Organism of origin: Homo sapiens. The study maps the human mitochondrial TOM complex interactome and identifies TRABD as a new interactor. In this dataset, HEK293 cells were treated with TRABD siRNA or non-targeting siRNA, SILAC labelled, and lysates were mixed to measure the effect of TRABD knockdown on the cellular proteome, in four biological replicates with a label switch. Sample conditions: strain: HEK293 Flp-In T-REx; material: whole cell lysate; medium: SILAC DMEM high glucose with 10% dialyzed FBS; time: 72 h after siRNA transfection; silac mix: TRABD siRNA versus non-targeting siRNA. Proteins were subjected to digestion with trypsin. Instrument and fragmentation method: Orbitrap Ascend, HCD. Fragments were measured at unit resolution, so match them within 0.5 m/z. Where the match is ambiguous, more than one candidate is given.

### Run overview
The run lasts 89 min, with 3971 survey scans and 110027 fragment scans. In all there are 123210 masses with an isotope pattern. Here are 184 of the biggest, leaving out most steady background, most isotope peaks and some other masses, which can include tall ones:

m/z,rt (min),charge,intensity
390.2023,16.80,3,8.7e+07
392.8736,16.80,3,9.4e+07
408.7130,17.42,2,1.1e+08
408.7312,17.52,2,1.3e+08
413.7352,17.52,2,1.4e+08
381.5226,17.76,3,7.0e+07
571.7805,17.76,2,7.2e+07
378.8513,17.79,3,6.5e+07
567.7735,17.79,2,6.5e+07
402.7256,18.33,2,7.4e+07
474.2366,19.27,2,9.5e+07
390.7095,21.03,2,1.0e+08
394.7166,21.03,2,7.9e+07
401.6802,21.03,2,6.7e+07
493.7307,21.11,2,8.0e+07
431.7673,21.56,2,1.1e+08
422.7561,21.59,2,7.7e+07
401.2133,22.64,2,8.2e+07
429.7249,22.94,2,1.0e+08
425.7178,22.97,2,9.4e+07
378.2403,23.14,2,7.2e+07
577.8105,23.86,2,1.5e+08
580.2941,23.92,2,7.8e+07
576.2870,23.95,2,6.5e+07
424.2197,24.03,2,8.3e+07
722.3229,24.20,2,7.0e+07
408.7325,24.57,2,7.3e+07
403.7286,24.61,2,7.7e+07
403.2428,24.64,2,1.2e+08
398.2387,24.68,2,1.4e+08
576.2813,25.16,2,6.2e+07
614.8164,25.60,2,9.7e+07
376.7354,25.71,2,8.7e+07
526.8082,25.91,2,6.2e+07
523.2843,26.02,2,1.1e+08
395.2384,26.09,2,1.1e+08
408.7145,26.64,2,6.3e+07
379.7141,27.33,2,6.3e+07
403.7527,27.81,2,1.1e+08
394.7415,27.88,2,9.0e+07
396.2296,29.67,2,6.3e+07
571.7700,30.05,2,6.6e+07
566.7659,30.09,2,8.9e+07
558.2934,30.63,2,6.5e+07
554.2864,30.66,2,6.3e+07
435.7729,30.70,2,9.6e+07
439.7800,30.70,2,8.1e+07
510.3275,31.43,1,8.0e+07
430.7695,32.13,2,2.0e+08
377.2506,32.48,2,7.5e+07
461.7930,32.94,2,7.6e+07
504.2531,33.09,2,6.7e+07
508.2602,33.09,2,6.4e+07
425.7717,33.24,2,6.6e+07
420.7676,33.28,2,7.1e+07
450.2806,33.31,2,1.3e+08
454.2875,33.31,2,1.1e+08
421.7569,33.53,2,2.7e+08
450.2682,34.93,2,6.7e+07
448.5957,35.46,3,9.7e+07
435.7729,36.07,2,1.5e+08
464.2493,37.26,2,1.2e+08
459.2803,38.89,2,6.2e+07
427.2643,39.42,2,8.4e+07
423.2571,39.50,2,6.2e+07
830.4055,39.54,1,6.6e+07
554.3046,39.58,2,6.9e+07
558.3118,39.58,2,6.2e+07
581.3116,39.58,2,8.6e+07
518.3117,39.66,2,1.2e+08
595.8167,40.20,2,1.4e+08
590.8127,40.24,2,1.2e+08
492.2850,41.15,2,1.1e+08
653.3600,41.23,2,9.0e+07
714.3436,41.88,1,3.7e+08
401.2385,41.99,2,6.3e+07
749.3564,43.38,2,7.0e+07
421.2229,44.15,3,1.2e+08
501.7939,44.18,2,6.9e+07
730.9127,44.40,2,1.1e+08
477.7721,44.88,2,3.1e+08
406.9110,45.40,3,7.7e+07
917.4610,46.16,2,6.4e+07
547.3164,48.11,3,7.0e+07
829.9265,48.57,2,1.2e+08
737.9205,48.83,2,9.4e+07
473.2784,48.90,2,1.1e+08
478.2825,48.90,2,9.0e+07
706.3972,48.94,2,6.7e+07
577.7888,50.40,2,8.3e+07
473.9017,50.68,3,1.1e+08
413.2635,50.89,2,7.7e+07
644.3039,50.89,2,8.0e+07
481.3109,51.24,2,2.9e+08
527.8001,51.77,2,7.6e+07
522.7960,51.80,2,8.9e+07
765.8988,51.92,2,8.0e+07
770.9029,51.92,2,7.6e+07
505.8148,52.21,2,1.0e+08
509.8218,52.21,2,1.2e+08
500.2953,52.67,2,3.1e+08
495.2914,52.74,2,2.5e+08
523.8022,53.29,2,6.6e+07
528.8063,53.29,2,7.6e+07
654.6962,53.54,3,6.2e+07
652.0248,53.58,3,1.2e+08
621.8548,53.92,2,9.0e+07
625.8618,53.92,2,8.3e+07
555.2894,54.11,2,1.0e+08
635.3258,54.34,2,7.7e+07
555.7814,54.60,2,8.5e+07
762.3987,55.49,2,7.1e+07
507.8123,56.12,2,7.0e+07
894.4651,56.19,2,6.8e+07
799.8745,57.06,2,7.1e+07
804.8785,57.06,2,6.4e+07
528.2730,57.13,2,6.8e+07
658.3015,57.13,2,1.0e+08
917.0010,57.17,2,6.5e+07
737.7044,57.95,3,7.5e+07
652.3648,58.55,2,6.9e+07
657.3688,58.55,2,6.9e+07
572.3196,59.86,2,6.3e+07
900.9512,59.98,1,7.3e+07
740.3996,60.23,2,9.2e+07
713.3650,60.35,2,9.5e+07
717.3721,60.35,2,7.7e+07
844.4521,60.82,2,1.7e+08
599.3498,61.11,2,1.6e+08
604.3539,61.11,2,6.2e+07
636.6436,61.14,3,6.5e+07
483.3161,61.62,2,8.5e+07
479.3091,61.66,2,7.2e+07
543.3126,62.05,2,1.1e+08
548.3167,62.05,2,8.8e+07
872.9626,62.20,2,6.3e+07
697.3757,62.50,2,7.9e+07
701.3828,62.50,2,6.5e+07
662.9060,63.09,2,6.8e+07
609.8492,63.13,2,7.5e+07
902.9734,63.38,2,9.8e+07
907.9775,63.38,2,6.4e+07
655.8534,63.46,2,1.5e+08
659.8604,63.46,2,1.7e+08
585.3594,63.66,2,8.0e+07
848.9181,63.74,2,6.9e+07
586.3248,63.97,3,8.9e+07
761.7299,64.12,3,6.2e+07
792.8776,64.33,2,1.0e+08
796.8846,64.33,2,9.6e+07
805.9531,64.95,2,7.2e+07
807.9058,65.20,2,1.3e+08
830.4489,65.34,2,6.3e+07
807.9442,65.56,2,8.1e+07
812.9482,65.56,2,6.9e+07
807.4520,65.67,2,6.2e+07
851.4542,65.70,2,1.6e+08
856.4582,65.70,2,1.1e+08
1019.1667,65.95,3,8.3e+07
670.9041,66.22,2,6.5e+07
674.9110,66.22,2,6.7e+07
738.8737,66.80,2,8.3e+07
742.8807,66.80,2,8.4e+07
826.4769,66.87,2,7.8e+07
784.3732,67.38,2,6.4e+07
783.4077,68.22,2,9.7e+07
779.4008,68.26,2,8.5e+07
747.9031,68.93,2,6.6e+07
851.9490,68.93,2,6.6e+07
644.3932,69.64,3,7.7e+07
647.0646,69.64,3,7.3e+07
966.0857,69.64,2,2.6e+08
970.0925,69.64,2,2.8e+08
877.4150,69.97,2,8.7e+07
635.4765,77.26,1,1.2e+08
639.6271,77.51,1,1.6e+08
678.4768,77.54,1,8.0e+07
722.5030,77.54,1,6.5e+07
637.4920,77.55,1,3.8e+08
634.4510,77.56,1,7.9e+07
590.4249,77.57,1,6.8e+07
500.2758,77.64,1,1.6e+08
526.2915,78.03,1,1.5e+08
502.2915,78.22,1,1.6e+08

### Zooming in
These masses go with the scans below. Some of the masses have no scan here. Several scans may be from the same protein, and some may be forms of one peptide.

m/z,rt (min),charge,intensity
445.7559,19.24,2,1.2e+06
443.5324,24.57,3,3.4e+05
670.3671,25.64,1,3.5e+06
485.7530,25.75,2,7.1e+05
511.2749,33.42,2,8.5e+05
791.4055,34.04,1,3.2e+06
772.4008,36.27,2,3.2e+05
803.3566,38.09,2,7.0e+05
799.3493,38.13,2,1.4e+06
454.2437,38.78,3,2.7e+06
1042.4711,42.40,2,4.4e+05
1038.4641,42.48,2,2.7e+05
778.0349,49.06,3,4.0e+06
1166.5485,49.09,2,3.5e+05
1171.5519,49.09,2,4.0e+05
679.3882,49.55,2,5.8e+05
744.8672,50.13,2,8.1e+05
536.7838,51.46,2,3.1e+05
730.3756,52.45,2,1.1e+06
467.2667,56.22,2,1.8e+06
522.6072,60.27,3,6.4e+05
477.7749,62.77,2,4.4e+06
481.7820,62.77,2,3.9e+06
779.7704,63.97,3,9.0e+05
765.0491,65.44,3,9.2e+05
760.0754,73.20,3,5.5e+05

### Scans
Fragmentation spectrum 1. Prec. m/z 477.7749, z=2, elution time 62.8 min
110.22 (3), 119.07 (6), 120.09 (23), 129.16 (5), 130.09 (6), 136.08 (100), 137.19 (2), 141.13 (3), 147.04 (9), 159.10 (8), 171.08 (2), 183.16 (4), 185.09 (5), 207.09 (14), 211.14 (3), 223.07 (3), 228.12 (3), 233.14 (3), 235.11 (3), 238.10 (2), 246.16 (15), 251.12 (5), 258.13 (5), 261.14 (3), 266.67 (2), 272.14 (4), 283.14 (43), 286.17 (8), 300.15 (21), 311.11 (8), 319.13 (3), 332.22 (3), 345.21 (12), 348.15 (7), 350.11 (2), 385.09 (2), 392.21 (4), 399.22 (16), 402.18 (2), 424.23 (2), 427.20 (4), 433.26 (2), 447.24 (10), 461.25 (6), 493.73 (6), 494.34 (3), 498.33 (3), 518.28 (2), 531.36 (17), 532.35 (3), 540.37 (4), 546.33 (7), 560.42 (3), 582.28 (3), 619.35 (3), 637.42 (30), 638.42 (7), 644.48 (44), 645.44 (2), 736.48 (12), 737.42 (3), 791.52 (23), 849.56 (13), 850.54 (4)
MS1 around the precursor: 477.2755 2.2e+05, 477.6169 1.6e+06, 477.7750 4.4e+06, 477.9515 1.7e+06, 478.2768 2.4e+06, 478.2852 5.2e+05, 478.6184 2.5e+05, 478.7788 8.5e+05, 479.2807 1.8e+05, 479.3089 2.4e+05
First choice: YFLWVVK (confidence 0.99)
Fragment ions: {"y1": 147.04, "y2": 246.16, "y3": 345.21, "y4": 531.36, "y5": 644.48, "y6": 791.52, "b2": 311.11, "b3": 424.23, "y1-H2O": 129.16, "y1-NH3": 130.09, "y2-H2O": 228.12, "a2": 283.14, "imm F": 120.09, "imm W": 159.10, "y4 13C": 532.35, "y5 13C": 645.44}

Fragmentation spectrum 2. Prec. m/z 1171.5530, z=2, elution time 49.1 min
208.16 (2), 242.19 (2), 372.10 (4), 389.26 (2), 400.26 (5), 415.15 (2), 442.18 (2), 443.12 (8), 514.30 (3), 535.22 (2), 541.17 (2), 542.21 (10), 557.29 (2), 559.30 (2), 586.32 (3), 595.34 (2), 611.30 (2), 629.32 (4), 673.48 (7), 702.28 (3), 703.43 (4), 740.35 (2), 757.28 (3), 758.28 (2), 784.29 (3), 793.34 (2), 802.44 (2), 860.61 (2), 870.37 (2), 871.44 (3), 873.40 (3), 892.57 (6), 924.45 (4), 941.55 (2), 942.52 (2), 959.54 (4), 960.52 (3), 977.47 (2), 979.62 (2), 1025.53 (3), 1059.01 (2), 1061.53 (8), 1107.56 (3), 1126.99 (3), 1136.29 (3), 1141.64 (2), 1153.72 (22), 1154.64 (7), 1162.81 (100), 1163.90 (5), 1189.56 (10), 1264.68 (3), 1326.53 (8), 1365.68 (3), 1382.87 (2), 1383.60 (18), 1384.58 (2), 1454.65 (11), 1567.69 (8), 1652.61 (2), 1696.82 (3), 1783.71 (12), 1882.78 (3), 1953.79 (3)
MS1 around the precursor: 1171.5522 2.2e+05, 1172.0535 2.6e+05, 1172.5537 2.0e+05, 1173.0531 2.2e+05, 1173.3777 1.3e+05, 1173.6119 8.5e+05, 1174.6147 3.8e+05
First choice: QPYAVSELAGHQTSAESWGTGR[+10.0083] (confidence 0.99)
Fragment ions: {"y2": 242.19, "y4": 400.26, "y5": 586.32, "y6": 673.48, "y7": 802.44, "y8": 873.40, "y10": 1061.53, "y11": 1189.56, "y11²⁺": 595.34, "y12": 1326.53, "y13": 1383.60, "y14": 1454.65, "y15": 1567.69, "y16": 1696.82, "y17": 1783.71, "y17²⁺": 892.57, "y18": 1882.78, "y19²⁺": 977.47, "y20²⁺": 1059.01, "y21²⁺": 1107.56, "b3": 389.26, "b5": 559.30, "b9": 959.54, "b11": 1153.72, "b13": 1382.87, "b2-H2O": 208.16, "b3-NH3": 372.10, "b4-H2O": 442.18, "b4-NH3": 443.12, "b5-NH3": 542.21, "b6-NH3": 629.32, "b7-H2O": 757.28, "b8-H2O": 870.37, "b8-NH3": 871.44, "b9-H2O": 941.55, "b12-NH3": 1264.68, "prec-H2O²⁺": 1162.81, "b11 13C": 1154.64, "y13 13C": 1384.58}

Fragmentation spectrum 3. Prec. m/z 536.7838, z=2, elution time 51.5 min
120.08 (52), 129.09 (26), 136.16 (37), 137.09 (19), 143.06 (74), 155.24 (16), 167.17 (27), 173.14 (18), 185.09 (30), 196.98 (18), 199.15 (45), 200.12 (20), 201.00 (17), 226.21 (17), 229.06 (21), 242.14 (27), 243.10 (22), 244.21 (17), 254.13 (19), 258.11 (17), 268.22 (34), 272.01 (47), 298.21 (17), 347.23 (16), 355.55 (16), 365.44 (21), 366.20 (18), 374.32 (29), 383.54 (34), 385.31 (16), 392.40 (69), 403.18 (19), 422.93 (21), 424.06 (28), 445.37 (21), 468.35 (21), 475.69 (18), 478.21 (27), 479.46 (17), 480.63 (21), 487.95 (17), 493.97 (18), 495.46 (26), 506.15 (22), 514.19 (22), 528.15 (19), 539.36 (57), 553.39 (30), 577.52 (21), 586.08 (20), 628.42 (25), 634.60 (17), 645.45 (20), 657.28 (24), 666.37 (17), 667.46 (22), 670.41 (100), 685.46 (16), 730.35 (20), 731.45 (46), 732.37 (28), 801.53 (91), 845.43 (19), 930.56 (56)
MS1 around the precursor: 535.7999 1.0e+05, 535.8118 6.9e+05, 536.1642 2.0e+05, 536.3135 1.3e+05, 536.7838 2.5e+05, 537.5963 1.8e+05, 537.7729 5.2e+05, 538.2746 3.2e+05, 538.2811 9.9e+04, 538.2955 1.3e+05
First choice: AAEMMASLLK[+8.0142] (confidence 0.99)
Fragment ions: {"y1": 155.24, "y2": 268.22, "y4": 468.35, "y5": 539.36, "y6": 670.41, "y7": 801.53, "y8": 930.56, "b2": 143.06, "b3": 272.01, "b4": 403.18, "b3-H2O": 254.13}

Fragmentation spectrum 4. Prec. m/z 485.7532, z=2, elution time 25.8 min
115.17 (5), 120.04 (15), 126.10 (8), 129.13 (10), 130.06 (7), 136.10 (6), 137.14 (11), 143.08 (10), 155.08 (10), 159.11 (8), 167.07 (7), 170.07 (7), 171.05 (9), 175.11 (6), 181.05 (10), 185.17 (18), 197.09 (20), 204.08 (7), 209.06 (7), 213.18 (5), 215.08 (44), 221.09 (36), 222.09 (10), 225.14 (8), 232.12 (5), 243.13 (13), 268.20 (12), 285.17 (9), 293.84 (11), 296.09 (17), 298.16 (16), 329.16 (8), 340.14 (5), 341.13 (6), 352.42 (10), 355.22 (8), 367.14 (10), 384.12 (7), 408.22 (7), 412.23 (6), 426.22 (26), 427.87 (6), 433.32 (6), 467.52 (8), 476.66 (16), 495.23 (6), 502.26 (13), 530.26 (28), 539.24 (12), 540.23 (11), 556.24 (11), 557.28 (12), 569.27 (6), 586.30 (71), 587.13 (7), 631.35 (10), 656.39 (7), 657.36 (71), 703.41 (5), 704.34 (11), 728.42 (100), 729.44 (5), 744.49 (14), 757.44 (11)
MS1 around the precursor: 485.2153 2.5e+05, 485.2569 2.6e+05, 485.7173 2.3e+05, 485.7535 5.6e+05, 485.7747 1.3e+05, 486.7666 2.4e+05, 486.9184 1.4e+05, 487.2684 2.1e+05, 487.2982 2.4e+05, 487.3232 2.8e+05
First choice: ELAAC[+57.0215]QLR[+10.0083] (confidence 0.99)
Fragment ions: {"y1": 185.17, "y2": 298.16, "y3": 426.22, "y4": 586.30, "y4²⁺": 293.84, "y5": 657.36, "y5²⁺": 329.16, "y6": 728.42, "b2": 243.13, "y1-H2O": 167.07, "y3-H2O": 408.22, "y4-NH3": 569.27, "b2-H2O": 225.14, "b3-H2O": 296.09, "b4-H2O": 367.14, "a2": 215.08, "prec-H2O²⁺": 476.66, "y4 13C": 587.13, "y6 13C": 729.44}

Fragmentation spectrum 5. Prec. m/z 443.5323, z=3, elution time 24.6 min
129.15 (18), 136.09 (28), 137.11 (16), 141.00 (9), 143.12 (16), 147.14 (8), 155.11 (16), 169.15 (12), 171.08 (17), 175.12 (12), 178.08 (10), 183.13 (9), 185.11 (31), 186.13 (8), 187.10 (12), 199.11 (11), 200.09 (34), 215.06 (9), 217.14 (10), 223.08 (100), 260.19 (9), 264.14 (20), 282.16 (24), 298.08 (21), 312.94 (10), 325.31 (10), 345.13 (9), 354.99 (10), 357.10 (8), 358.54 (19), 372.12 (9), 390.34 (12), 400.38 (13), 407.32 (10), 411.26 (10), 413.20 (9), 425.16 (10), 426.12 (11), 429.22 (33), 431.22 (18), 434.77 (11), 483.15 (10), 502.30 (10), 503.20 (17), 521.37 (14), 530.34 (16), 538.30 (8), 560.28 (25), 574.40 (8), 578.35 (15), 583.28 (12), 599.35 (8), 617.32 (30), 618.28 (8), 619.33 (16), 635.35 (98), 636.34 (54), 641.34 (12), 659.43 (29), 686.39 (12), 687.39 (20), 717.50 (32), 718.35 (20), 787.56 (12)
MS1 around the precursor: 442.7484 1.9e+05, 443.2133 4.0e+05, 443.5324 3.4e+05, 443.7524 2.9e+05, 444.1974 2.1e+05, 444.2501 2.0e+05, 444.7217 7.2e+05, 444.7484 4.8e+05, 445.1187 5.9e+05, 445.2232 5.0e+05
First choice: GAC[+57.0215]HGQTGMFPR[+10.0083] (confidence 0.99)
Fragment ions: {"y1": 185.11, "y2": 282.16, "y3": 429.22, "y4": 560.28, "y5": 617.32, "b2": 129.15, "b4": 426.12, "b5": 483.15, "y2-H2O": 264.14, "y3-H2O": 411.26, "y5 13C": 618.28}

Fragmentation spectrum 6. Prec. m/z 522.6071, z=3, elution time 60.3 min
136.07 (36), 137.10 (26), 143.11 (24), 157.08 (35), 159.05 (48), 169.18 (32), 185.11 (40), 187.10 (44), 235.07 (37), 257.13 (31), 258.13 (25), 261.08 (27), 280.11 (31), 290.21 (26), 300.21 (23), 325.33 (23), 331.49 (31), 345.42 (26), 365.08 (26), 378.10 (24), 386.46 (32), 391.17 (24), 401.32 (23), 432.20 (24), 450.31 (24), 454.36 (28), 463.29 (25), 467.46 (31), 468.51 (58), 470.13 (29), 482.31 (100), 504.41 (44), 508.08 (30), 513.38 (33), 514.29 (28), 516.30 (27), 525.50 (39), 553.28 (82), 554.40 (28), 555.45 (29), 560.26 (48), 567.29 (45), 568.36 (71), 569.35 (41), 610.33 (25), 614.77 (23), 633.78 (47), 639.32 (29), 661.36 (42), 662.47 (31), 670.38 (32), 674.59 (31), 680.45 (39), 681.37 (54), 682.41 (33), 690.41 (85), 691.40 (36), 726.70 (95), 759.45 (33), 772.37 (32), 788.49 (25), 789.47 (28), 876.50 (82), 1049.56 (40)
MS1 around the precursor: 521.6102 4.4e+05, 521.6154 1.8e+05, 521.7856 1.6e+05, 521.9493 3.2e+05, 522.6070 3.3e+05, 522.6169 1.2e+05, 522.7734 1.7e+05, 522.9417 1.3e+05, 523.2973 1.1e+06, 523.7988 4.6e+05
First choice: IADFGWSVHAPSLR[+10.0083] (confidence 0.99)
Fragment ions: {"y4": 482.31, "y5": 553.28, "y6": 690.41, "y7": 789.47, "y8": 876.50, "y10²⁺": 560.26, "y11²⁺": 633.78, "y13²⁺": 726.70, "b3": 300.21, "b5": 504.41, "a2": 157.08, "y1 or b2": 185.11, "imm W": 159.05, "y5 13C": 554.40}

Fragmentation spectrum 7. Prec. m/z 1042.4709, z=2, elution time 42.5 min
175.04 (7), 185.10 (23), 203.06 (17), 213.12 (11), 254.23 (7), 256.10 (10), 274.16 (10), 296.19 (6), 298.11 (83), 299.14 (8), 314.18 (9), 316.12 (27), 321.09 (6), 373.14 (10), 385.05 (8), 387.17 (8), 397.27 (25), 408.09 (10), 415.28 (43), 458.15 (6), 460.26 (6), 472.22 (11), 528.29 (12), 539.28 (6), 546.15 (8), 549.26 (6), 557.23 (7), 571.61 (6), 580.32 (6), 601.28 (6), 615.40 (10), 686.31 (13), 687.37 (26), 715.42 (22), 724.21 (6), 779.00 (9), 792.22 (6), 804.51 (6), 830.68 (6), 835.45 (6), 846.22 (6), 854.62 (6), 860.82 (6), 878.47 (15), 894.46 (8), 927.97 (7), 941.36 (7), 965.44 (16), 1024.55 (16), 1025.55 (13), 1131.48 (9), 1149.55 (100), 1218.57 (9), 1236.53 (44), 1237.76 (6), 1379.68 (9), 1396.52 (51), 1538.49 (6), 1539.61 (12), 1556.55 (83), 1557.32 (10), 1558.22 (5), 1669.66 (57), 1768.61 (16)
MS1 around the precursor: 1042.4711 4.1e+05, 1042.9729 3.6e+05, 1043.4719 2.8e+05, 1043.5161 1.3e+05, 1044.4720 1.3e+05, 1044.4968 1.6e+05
First choice: TTIVIC[+57.0215]C[+57.0215]SPSSYNESETK[+8.0142] (confidence 0.99)
Fragment ions: {"y2": 256.10, "y3": 385.05, "y4": 472.22, "y5": 601.28, "y6": 715.42, "y7": 878.47, "y8": 965.44, "y10": 1149.55, "y11": 1236.53, "y12": 1396.52, "y13": 1556.55, "y13²⁺": 779.00, "y14": 1669.66, "y14²⁺": 835.45, "y15": 1768.61, "y16²⁺": 941.36, "b2": 203.06, "b3": 316.12, "b4": 415.28, "b5": 528.29, "y10-H2O": 1131.48, "y11-H2O": 1218.57, "y13-H2O": 1538.49, "y13-NH3": 1539.61, "b2-H2O": 185.10, "b3-H2O": 298.11, "b4-H2O": 397.27, "a2": 175.04, "a4": 387.17}

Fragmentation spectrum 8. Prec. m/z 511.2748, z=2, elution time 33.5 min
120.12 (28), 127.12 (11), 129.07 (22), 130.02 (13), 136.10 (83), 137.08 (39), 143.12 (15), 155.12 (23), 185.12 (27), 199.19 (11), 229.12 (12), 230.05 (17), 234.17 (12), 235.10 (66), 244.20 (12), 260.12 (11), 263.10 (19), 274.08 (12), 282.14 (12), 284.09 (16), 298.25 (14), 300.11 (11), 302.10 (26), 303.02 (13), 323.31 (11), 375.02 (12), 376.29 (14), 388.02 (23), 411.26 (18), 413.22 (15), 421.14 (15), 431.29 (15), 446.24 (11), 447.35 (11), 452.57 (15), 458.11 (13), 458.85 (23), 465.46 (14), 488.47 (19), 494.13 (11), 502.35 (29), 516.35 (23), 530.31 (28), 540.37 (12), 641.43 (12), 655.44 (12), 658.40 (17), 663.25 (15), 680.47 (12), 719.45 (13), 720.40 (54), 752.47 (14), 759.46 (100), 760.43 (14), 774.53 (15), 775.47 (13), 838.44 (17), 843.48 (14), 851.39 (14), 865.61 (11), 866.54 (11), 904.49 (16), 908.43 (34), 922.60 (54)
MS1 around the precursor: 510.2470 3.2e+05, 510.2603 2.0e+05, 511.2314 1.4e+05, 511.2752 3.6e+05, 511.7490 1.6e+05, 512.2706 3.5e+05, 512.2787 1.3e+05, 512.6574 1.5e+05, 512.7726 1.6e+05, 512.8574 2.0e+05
First choice: VYTQVEFK[+8.0142] (confidence 0.99)
Fragment ions: {"y1": 155.12, "y2": 302.10, "y3": 431.29, "y4": 530.31, "y5": 658.40, "y6": 759.46, "y7": 922.60, "b2": 263.10, "b6": 720.40, "y3-H2O": 413.22, "y7-H2O": 904.49, "a2": 235.10, "prec-H2O²⁺": 502.35, "imm F": 120.12, "imm Y": 136.10, "y6 13C": 760.43}

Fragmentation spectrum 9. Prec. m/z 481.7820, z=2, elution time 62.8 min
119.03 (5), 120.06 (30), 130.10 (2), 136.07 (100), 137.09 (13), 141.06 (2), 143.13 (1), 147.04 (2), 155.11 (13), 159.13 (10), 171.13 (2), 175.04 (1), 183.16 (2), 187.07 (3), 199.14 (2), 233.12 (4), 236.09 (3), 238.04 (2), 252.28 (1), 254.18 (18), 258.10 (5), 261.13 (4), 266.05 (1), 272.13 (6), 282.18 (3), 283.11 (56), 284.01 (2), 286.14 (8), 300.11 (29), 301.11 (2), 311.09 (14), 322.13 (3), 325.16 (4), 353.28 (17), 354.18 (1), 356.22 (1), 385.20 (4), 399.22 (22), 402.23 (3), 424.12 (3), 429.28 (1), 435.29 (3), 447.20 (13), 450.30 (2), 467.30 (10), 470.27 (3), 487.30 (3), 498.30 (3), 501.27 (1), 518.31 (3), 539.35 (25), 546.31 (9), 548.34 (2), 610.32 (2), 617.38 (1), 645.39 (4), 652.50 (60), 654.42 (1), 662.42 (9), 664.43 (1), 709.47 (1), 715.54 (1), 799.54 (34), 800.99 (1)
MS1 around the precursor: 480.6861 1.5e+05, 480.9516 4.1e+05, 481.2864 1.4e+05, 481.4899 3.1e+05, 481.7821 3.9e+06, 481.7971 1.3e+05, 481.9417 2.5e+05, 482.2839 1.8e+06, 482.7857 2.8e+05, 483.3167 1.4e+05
Against scan 1, this peptide measures about 8.01 Da heavier. Shared peaks include that scan's b2 and b3. Shifted by that mass: scan 1's y1 to 155.11, y2 to 254.18, y3 to 353.28, y4 to 539.35, y5 to 652.50.
First choice: YFLWVVK[+8.0142] (confidence 0.99)
Fragment ions: {"y1": 155.11, "y2": 254.18, "y3": 353.28, "y4": 539.35, "y5": 652.50, "y6": 799.54, "b2": 311.09, "b3": 424.12, "b4": 610.32, "a2": 283.11, "imm F": 120.06, "imm W": 159.13, "y3 13C": 354.18}

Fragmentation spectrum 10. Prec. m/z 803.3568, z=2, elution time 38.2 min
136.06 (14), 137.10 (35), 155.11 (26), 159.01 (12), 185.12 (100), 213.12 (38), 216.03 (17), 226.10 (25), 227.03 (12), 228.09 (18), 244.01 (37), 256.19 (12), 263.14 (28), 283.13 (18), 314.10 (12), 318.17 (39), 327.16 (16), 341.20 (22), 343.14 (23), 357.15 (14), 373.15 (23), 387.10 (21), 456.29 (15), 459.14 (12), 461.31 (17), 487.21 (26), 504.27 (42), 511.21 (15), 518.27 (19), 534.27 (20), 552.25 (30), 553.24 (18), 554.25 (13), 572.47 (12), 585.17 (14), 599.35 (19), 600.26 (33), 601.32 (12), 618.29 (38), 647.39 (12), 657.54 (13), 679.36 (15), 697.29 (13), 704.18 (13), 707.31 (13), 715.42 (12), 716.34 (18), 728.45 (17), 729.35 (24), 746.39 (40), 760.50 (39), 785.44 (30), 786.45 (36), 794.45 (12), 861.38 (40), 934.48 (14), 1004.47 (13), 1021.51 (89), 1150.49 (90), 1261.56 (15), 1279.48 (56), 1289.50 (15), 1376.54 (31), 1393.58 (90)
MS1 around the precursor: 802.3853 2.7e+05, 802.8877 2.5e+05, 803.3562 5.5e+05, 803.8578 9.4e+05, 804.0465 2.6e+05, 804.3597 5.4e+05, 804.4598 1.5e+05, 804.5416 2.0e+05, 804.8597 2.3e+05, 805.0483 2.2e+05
First choice: VLNEEC[+57.0215]DQNWYK[+8.0142] (confidence 0.99)
Fragment ions: {"y1": 155.11, "y2": 318.17, "y3": 504.27, "y4": 618.29, "y5": 746.39, "y6": 861.38, "y7": 1021.51, "y7²⁺": 511.21, "y8": 1150.49, "y9": 1279.48, "y10": 1393.58, "y10²⁺": 697.29, "b2": 213.12, "b3": 327.16, "b4": 456.29, "b5": 585.17, "y1-H2O": 137.10, "y3-NH3": 487.21, "y4-H2O": 600.26, "y5-NH3": 729.35, "y10-NH3": 1376.54, "a2": 185.12, "prec-H2O²⁺": 794.45, "imm Y": 136.06, "imm W": 159.01, "y4-H2O 13C": 601.32}

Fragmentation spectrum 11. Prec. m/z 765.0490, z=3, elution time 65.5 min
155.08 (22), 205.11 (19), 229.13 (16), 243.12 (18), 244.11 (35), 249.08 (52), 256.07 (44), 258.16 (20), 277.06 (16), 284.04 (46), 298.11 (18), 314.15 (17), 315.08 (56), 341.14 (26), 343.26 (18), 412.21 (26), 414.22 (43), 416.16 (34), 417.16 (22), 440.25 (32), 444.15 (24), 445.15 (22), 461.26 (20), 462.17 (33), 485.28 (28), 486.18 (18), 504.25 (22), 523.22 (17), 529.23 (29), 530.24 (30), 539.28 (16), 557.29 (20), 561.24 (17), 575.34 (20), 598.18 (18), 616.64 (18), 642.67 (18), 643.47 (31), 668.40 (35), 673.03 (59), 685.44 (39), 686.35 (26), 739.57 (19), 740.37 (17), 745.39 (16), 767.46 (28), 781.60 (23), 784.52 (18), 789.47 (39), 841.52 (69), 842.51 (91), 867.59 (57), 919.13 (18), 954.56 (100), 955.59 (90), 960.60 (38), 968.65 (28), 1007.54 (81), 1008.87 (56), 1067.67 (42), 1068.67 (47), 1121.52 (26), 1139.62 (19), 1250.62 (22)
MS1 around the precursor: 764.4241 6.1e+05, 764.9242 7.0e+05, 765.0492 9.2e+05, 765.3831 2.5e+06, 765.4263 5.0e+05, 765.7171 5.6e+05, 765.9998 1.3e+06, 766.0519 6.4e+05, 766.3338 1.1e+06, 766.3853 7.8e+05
First choice: LYPWGVVEVENPEHNDFLK[+8.0142] (confidence 0.99)
Fragment ions: {"y1": 155.08, "y4": 530.24, "y6": 781.60, "y8": 1007.54, "y8²⁺": 504.25, "y9": 1121.52, "y9²⁺": 561.24, "y10": 1250.62, "y13²⁺": 789.47, "y15²⁺": 867.59, "y16²⁺": 960.60, "y17²⁺": 1008.87, "y17³⁺": 673.03, "b2": 277.06, "a2": 249.08}

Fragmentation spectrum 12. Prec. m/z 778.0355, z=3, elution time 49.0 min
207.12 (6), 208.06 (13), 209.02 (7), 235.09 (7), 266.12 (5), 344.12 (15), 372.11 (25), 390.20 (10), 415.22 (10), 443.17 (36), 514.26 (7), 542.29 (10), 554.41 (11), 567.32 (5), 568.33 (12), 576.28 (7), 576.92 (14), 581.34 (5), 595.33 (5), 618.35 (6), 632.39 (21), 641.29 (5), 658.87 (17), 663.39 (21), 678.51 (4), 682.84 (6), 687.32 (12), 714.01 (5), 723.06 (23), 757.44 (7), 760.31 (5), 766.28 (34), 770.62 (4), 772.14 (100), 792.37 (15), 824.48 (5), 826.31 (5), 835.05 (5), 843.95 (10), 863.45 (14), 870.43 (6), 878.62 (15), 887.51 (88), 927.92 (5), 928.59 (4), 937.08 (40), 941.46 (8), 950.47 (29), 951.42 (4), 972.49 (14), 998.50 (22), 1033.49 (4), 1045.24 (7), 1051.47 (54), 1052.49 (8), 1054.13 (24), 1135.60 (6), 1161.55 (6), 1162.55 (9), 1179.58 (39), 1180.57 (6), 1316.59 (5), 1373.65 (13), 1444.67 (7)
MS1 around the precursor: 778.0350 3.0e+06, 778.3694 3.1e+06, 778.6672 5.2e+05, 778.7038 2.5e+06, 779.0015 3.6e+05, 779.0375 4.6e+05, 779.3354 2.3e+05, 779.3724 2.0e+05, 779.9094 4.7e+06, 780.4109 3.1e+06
Compared with scan 2, the neutral mass is about 10.01 Da lighter. Moved by the same mass: that scan's y4 to 390.20, y5 to 576.28, y6 to 663.39, y7 to 792.37, y8 to 863.45.
First choice: QPYAVSELAGHQTSAESWGTGR (confidence 0.99)
Fragment ions: {"y4": 390.20, "y5": 576.28, "y6": 663.39, "y7": 792.37, "y8": 863.45, "y9": 950.47, "y10": 1051.47, "y11": 1179.58, "y12": 1316.59, "y12²⁺": 658.87, "y13": 1373.65, "y13²⁺": 687.32, "y14": 1444.67, "y14²⁺": 723.06, "y16²⁺": 843.95, "y17²⁺": 887.51, "y18²⁺": 937.08, "y20²⁺": 1054.13, "b12²⁺": 641.29, "y10-H2O": 1033.49, "y11-H2O": 1161.55, "y11-NH3": 1162.55, "y11-H2O²⁺": 581.34, "y13-H2O²⁺": 678.51, "y14-H2O²⁺": 714.01, "y16-H2O²⁺": 835.05, "b2-H2O": 208.06, "b4-NH3": 443.17, "b5-NH3": 542.29, "b7-H2O": 757.44, "b9-H2O": 941.46, "b10-H2O": 998.50, "b11-H2O": 1135.60, "b11-H2O²⁺": 568.33, "b12-H2O²⁺": 632.39, "b13-H2O²⁺": 682.84, "a6": 618.35, "b3-NH3 or y4-H2O": 372.11, "prec-H2O³⁺": 772.14, "y9 13C": 951.42, "y10 13C": 1052.49, "y11 13C": 1180.57}

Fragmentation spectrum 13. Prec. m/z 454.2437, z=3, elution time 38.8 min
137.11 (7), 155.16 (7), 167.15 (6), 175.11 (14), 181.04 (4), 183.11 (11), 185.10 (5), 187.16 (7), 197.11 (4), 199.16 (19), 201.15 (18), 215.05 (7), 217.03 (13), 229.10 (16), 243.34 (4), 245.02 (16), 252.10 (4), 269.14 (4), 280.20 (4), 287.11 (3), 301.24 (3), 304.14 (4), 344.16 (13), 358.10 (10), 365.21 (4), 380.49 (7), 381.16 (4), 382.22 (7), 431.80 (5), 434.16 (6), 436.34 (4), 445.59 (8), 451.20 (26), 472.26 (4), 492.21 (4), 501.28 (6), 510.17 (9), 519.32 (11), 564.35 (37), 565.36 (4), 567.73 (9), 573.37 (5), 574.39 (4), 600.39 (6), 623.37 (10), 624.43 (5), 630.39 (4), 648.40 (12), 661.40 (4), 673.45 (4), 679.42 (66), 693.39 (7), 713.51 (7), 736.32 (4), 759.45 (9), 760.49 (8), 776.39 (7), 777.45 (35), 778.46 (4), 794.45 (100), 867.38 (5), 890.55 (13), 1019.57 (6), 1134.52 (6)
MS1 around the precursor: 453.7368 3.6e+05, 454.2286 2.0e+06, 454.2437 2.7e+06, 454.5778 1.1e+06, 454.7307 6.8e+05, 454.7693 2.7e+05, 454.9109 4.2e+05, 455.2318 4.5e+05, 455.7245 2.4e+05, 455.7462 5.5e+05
First choice: ILDEIEEHNIK[+8.0142] (confidence 0.99)
Fragment ions: {"y1": 155.16, "y3": 382.22, "y4": 519.32, "y5": 648.40, "y5³⁺": 217.03, "y6": 777.45, "y7": 890.55, "y7²⁺": 445.59, "y8": 1019.57, "y8²⁺": 510.17, "y9": 1134.52, "y9²⁺": 567.73, "b6": 713.51, "y5-H2O": 630.39, "y6-H2O": 759.45, "a2": 199.16, "y6 13C": 778.46}

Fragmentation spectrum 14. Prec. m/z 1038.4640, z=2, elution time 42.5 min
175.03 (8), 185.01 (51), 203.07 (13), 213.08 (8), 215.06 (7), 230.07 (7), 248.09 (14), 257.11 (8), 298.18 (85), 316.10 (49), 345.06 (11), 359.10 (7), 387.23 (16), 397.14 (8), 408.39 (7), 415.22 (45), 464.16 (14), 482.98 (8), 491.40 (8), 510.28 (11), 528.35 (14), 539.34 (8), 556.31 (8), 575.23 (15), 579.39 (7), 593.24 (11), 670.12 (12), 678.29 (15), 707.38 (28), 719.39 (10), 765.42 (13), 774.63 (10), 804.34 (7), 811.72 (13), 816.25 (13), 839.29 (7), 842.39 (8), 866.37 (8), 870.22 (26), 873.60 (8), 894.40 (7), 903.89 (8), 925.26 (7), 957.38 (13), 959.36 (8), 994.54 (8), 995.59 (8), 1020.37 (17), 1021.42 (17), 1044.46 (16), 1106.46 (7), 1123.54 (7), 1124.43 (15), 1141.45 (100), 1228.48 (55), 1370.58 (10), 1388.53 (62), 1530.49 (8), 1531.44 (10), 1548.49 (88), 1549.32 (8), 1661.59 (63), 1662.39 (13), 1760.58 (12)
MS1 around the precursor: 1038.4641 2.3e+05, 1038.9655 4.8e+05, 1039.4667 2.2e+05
Compared with scan 7, the neutral mass is about 8.01 Da lighter. The peaks in common include scan 7's b2, b3, b4 and b5. Moved by the same mass: that scan's y2 to 248.09, y4 to 464.16, y5 to 593.24, y6 to 707.38, y7 to 870.22.
First choice: TTIVIC[+57.0215]C[+57.0215]SPSSYNESETK (confidence 0.99)
Fragment ions: {"y2": 248.09, "y4": 464.16, "y5": 593.24, "y6": 707.38, "y7": 870.22, "y8": 957.38, "y9": 1044.46, "y10": 1141.45, "y11": 1228.48, "y12": 1388.53, "y13": 1548.49, "y13²⁺": 774.63, "y14": 1661.59, "y15": 1760.58, "b2": 203.07, "b3": 316.10, "b4": 415.22, "b5": 528.35, "y2-H2O": 230.07, "y3-H2O": 359.10, "y5-H2O": 575.23, "y10-H2O": 1123.54, "y10-NH3": 1124.43, "y12-H2O": 1370.58, "y13-H2O": 1530.49, "y13-NH3": 1531.44, "b2-H2O": 185.01, "b3-H2O": 298.18, "b4-H2O": 397.14, "b5-H2O": 510.28, "a2": 175.03, "a4": 387.23, "y13 13C": 1549.32}

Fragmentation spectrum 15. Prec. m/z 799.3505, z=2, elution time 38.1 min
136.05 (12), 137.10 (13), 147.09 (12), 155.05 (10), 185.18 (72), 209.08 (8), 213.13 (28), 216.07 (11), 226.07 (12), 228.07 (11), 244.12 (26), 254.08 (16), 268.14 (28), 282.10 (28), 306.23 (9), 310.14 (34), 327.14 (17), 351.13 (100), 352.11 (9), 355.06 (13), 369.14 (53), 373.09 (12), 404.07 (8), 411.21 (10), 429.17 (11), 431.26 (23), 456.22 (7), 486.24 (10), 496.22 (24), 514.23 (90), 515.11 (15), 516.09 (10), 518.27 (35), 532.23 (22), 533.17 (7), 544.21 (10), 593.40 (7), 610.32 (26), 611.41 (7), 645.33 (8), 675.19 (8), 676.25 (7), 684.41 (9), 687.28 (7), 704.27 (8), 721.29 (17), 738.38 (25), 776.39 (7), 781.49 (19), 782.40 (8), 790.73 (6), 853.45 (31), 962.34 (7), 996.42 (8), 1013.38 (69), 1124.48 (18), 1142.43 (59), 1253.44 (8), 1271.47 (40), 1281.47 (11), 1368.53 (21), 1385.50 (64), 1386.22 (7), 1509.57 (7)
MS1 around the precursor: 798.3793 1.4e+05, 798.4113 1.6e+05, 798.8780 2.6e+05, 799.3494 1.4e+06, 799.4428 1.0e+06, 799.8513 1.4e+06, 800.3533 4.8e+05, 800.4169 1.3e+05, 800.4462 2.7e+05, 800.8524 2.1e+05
Against scan 10, the neutral mass is about 8.01 Da lighter. The peaks in common include scan 10's b2, b3 and b4. Moved by the same mass: scan 10's y1 to 147.09, y2 to 310.14, y3 to 496.22, y4 to 610.32, y5 to 738.38.
First choice: VLNEEC[+57.0215]DQNWYK (confidence 0.99)
Fragment ions: {"y1": 147.09, "y2": 310.14, "y3": 496.22, "y4": 610.32, "y5": 738.38, "y6": 853.45, "y7": 1013.38, "y8": 1142.43, "y9": 1271.47, "y10": 1385.50, "b2": 213.13, "b3": 327.14, "b4": 456.22, "y5-NH3": 721.29, "y7-NH3": 996.42, "y8-H2O": 1124.48, "y9-H2O": 1253.44, "y10-NH3": 1368.53, "y10-H2O²⁺": 684.41, "a2": 185.18, "imm Y": 136.05, "y4 13C": 611.41}

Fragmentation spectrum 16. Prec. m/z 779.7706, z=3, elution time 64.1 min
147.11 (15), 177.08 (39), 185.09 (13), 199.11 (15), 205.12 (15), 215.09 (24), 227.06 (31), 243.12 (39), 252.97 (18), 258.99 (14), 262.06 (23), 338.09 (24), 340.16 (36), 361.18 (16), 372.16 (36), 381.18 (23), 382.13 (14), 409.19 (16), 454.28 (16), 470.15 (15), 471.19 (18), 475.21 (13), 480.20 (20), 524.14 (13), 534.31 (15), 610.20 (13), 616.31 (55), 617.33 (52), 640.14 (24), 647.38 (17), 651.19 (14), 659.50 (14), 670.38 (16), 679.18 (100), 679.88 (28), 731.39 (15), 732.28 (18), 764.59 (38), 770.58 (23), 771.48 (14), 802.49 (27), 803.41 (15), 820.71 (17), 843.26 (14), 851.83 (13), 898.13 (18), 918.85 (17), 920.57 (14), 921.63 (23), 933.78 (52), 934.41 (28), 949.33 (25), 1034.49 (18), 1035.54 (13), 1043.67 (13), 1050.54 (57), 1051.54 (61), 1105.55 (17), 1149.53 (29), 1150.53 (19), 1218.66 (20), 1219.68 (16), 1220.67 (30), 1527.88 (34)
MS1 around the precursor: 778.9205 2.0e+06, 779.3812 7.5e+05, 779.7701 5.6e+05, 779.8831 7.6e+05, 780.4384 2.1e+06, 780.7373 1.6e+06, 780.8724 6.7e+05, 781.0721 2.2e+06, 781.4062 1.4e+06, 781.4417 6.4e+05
First choice: IEEVPELPLVVEDK[+8.0142]VEGYK[+8.0142]K[+8.0142] (confidence 0.99)
Fragment ions: {"y3": 454.28, "y5": 640.14, "y11²⁺": 659.50, "y13": 1527.88, "y13²⁺": 764.59, "b2": 243.12, "b3": 372.16, "b4": 471.19, "b13²⁺": 732.28, "b6-H2O": 679.18, "a2": 215.09, "y10²⁺ or b11²⁺": 610.20, "y16²⁺ or b17-H2O²⁺": 933.78, "y10 or b11": 1218.66}

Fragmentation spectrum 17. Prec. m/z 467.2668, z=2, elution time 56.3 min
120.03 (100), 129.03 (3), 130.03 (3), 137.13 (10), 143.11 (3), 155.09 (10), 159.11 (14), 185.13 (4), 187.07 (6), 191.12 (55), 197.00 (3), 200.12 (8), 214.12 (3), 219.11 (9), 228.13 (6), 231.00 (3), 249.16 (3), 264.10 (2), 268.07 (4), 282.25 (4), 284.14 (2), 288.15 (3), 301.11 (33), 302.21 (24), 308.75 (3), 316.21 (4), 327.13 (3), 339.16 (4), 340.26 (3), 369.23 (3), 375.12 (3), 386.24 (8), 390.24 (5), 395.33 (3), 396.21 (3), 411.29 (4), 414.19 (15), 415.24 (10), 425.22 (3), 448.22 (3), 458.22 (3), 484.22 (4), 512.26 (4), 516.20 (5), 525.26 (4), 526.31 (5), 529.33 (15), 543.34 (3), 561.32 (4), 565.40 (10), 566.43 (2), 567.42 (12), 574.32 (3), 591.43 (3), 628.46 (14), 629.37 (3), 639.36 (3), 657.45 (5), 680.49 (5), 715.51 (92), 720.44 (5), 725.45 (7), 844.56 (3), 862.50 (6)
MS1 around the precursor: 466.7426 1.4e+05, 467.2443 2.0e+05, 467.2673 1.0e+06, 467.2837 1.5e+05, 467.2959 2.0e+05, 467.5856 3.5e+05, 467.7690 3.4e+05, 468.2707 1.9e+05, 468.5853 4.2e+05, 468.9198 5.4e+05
First choice: AFSVNIFK[+8.0142] (confidence 0.99)
Fragment ions: {"y1": 155.09, "y2": 302.21, "y4": 529.33, "y5": 628.46, "y6": 715.51, "y7": 862.50, "b2": 219.11, "y1-H2O": 137.13, "y4-NH3": 512.26, "y7-H2O": 844.56, "b3-H2O": 288.15, "a2": 191.12, "imm F": 120.03, "y5 13C": 629.37}

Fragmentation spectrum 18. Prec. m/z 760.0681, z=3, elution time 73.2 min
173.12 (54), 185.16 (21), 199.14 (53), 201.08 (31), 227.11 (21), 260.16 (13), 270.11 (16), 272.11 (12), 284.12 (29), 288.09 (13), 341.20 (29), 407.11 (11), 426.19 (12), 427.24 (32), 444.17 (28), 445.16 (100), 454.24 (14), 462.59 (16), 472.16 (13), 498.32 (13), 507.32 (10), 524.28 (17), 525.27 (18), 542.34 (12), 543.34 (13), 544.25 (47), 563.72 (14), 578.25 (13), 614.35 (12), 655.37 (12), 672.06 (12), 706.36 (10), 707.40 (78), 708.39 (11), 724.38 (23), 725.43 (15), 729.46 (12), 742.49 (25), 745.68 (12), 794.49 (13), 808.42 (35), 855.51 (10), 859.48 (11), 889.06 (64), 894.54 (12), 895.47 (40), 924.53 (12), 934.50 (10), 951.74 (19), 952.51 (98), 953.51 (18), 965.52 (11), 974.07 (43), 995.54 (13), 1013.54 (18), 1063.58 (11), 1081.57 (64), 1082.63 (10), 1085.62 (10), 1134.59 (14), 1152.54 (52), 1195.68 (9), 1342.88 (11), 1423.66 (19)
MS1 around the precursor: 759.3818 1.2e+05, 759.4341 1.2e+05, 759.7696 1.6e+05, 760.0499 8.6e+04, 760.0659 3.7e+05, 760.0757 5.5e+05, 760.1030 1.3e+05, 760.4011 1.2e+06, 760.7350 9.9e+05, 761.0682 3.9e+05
First choice: SLSALGNVISALAEGSTYVPYR[+10.0083] (confidence 0.99)
Fragment ions: {"y1": 185.16, "y3": 445.16, "y4": 544.25, "y5": 707.40, "y6": 808.42, "y7": 895.47, "y8": 952.51, "y9": 1081.57, "y10": 1152.54, "y13": 1423.66, "b2": 201.08, "b3": 288.09, "b8": 742.49, "b9": 855.51, "b11": 1013.54, "b11²⁺": 507.32, "b12²⁺": 563.72, "y3-H2O": 427.24, "y8-H2O": 934.50, "y9-H2O": 1063.58, "y10-H2O": 1134.59, "b3-H2O": 270.11, "b4-H2O": 341.20, "b5-H2O": 454.24, "b8-H2O": 724.38, "b10-H2O": 924.53, "b11-H2O": 995.54, "b11-H2O²⁺": 498.32, "a2": 173.12, "a3": 260.16, "y5 13C": 708.39, "y8 13C": 953.51, "y9 13C": 1082.63}

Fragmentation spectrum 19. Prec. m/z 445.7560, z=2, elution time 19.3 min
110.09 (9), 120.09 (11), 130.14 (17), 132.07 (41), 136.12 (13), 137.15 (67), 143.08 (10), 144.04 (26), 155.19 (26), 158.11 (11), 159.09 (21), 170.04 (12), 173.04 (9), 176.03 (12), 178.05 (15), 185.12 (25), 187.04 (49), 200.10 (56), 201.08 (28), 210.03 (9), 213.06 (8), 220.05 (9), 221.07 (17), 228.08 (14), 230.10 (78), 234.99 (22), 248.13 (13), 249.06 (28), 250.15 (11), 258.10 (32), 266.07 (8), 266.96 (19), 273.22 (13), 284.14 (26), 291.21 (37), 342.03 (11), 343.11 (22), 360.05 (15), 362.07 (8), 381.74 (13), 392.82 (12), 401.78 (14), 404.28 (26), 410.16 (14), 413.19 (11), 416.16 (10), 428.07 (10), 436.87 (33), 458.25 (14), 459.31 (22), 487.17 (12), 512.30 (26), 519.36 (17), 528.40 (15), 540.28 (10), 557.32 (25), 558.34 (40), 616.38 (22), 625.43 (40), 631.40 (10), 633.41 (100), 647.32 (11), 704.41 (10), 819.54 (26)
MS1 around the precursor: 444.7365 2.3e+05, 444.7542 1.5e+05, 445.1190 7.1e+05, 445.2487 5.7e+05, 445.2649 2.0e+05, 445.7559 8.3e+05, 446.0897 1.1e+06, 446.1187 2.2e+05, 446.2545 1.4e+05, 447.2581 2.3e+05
First choice: AWNDIK[+8.0142]K[+8.0142] (confidence 0.99)
Fragment ions: {"y1": 155.19, "y2": 291.21, "y3": 404.28, "y4": 519.36, "y5": 633.41, "y6": 819.54, "b2": 258.10, "b4": 487.17, "y1-H2O": 137.15, "y2-H2O": 273.22, "y5-NH3": 616.38, "a2": 230.10, "prec-H2O²⁺": 436.87, "imm W": 159.09}

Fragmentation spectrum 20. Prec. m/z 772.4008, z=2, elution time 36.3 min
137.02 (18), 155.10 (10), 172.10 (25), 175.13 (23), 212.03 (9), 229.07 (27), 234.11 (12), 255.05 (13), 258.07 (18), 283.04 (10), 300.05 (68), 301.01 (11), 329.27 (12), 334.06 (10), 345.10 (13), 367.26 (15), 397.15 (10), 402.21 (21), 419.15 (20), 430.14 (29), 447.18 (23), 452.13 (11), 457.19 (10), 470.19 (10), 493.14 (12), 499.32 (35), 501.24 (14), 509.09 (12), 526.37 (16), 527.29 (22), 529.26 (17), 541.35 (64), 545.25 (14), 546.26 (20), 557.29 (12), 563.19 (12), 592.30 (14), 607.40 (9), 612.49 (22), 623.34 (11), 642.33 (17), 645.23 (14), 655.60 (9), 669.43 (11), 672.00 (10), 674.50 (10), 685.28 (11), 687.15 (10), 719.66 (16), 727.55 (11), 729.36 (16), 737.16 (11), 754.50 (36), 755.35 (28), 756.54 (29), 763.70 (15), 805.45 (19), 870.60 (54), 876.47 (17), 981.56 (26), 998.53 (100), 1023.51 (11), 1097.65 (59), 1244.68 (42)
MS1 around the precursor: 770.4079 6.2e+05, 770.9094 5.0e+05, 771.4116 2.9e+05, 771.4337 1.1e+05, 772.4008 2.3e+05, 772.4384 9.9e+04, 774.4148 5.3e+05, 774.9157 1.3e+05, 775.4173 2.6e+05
First choice: [+57.0215]-GGGAFVQNSQPVAVR (confidence 0.55)
Fragment ions: {"y1": 175.13, "y3": 345.10, "y5": 541.35, "y6": 669.43, "y7": 756.54, "y8": 870.60, "y9": 998.53, "y10": 1097.65, "y11": 1244.68, "y13²⁺": 687.15, "b2": 172.10, "b3": 229.07, "b4": 300.05, "b5": 447.18, "b6": 546.26, "y9-NH3": 981.56, "a5": 419.15, "prec-H2O²⁺": 763.70}

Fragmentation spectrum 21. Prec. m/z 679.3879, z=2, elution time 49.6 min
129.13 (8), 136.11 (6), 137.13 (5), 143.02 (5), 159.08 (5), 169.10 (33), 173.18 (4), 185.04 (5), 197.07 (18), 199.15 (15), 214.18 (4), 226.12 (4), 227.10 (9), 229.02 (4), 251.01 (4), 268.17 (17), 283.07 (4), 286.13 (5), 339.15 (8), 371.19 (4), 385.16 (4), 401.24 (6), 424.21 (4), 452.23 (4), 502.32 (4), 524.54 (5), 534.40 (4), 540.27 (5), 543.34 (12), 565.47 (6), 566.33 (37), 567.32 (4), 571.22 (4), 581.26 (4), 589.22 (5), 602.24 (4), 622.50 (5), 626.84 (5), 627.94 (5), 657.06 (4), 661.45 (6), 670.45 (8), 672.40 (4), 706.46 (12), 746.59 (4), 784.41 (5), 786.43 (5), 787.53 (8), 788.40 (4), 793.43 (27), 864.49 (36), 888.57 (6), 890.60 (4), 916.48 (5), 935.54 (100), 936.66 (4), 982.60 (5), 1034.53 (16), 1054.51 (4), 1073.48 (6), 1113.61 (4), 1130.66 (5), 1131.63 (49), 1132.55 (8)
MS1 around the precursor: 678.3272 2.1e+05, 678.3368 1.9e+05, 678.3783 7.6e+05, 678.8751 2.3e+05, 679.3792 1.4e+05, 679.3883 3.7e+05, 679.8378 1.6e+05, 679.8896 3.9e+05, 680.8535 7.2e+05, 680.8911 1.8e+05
First choice: ILPVAASYSAVTR[+10.0083] (confidence 0.99)
Fragment ions: {"y1": 185.04, "y2": 286.13, "y3": 385.16, "y5": 543.34, "y6": 706.46, "y7": 793.43, "y8": 864.49, "y9": 935.54, "y10": 1034.53, "y11": 1131.63, "y11²⁺": 566.33, "b2": 227.10, "b6": 565.47, "y2-H2O": 268.17, "y11-H2O": 1113.61, "a2": 199.15, "a8": 787.53, "prec-H2O²⁺": 670.45, "imm Y": 136.11, "y9 13C": 936.66, "y11 13C": 1132.55}

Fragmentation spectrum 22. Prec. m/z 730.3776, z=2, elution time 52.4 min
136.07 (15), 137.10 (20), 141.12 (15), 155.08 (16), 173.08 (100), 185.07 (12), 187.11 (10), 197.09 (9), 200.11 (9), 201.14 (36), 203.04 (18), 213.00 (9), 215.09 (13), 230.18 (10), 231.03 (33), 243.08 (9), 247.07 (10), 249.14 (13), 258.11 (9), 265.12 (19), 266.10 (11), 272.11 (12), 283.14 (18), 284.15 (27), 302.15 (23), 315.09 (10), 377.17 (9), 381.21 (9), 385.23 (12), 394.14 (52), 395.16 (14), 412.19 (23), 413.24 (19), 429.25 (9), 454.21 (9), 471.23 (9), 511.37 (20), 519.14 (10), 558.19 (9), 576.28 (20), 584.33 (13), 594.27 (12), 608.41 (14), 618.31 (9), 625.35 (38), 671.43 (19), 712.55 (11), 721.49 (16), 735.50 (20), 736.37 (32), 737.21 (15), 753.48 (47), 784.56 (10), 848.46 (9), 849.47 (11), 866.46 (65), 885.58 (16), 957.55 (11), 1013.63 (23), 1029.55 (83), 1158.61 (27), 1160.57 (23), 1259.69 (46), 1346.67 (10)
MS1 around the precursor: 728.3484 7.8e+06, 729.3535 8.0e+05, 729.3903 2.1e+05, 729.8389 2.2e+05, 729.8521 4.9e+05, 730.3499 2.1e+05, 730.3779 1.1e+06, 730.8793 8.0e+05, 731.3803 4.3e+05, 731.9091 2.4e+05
First choice: SLTEYLQNVEQK[+8.0142] (confidence 0.99)
Fragment ions: {"y1": 155.08, "y2": 283.14, "y3": 412.19, "y4": 511.37, "y5": 625.35, "y6": 753.48, "y6²⁺": 377.17, "y7": 866.46, "y8": 1029.55, "y9": 1158.61, "y10": 1259.69, "b2": 201.14, "b3": 302.15, "b5": 594.27, "y1-H2O": 137.10, "y2-H2O": 265.12, "y6-NH3": 736.37, "y7-H2O": 848.46, "y7-NH3": 849.47, "b3-H2O": 284.15, "b5-H2O": 576.28, "b10-NH3": 1160.57, "a2": 173.08, "prec-H2O²⁺": 721.49, "imm Y": 136.07, "y6-NH3 13C": 737.21}

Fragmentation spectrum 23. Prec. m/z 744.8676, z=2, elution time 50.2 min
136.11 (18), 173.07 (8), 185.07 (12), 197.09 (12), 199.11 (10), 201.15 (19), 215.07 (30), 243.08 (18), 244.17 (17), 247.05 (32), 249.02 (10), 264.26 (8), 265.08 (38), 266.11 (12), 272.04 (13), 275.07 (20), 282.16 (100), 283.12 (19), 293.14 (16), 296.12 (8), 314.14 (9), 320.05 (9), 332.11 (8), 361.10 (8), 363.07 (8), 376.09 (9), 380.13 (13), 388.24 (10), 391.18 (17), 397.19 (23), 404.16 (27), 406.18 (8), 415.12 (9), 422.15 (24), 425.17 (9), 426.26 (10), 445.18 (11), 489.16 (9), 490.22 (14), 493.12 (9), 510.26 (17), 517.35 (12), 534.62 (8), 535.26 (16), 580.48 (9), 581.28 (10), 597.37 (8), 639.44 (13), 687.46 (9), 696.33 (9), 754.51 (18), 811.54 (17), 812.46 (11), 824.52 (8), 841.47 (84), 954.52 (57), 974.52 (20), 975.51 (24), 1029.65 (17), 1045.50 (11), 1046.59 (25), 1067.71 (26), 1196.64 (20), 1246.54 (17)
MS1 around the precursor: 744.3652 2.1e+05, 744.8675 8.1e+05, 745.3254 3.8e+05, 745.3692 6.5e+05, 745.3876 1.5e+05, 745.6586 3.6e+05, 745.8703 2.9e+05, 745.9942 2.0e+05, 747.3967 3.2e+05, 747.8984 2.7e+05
First choice: EYELLSDELNQK[+8.0142] (confidence 0.99)
Fragment ions: {"y3": 397.19, "y4": 510.26, "y5": 639.44, "y6": 754.51, "y7": 841.47, "y8": 954.52, "y9": 1067.71, "y9²⁺": 534.62, "y10": 1196.64, "b2": 293.14, "b3": 422.15, "b4": 535.26, "b2-H2O": 275.07, "b3-H2O": 404.16, "a2": 265.08, "imm Y": 136.11}

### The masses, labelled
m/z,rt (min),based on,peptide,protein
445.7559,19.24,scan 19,AWNDIK[+8.0142]K[+8.0142],RPL4
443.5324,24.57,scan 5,GAC[+57.0215]HGQTGMFPR[+10.0083],GRB2
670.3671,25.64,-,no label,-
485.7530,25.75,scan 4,ELAAC[+57.0215]QLR[+10.0083],KIF5B
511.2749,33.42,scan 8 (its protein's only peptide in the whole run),VYTQVEFK[+8.0142],MRPL40 (rests on one peptide)
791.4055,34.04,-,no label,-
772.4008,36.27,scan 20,[+57.0215]-GGGAFVQNSQPVAVR (uncertain),"KIF5B, if the peptide is right"
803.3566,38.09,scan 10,VLNEEC[+57.0215]DQNWYK[+8.0142],GRB2
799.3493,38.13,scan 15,VLNEEC[+57.0215]DQNWYK,GRB2
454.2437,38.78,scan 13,ILDEIEEHNIK[+8.0142],SEPTIN2
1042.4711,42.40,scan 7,TTIVIC[+57.0215]C[+57.0215]SPSSYNESETK[+8.0142],KIF5B
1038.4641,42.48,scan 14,TTIVIC[+57.0215]C[+57.0215]SPSSYNESETK,KIF5B
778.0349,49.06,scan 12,QPYAVSELAGHQTSAESWGTGR,RPL4
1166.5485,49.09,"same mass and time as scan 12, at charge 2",QPYAVSELAGHQTSAESWGTGR,RPL4
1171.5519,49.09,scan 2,QPYAVSELAGHQTSAESWGTGR[+10.0083],RPL4
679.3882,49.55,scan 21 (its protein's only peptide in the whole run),ILPVAASYSAVTR[+10.0083],TUBGCP2 (rests on one peptide)
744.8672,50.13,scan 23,EYELLSDELNQK[+8.0142],KIF5B
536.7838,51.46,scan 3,AAEMMASLLK[+8.0142],KIF5B
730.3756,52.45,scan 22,SLTEYLQNVEQK[+8.0142],KIF5B
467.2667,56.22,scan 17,AFSVNIFK[+8.0142],LAMP1
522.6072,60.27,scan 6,IADFGWSVHAPSLR[+10.0083],AURKB
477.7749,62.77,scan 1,YFLWVVK,GRB2
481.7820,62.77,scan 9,YFLWVVK[+8.0142],GRB2
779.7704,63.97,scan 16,IEEVPELPLVVEDK[+8.0142]VEGYK[+8.0142]K[+8.0142],RPL4
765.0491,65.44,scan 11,LYPWGVVEVENPEHNDFLK[+8.0142],SEPTIN2
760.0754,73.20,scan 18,SLSALGNVISALAEGSTYVPYR[+10.0083],KIF5B

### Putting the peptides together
- Scans 1, 5, 9, 10 and 15: 3 peptides of Growth factor receptor-bound protein 2 (GRB2, P62993). These scans cover residues 27-38, 118-124 and 196-207 of its 217 residues.
- Scans 2, 12, 16 and 19: 3 peptides of Large ribosomal subunit protein uL4 (RPL4, P36578). These scans cover residues 50-71, 144-163 and 176-182 of its 427 residues.
- Scans 3, 4, 7, 14, 18, 22 and 23: 6 peptides of Kinesin-1 heavy chain (KIF5B, P33176). These scans cover residues 257-278, 296-313, 515-526, 551-560, 628-635 and 645-656 of its 963 residues. Scan 20 may belong here too.
- Scans 11 and 13: 2 peptides of Septin-2 (SEPTIN2, Q15019). These scans cover residues 199-209 and 257-275 of its 361 residues.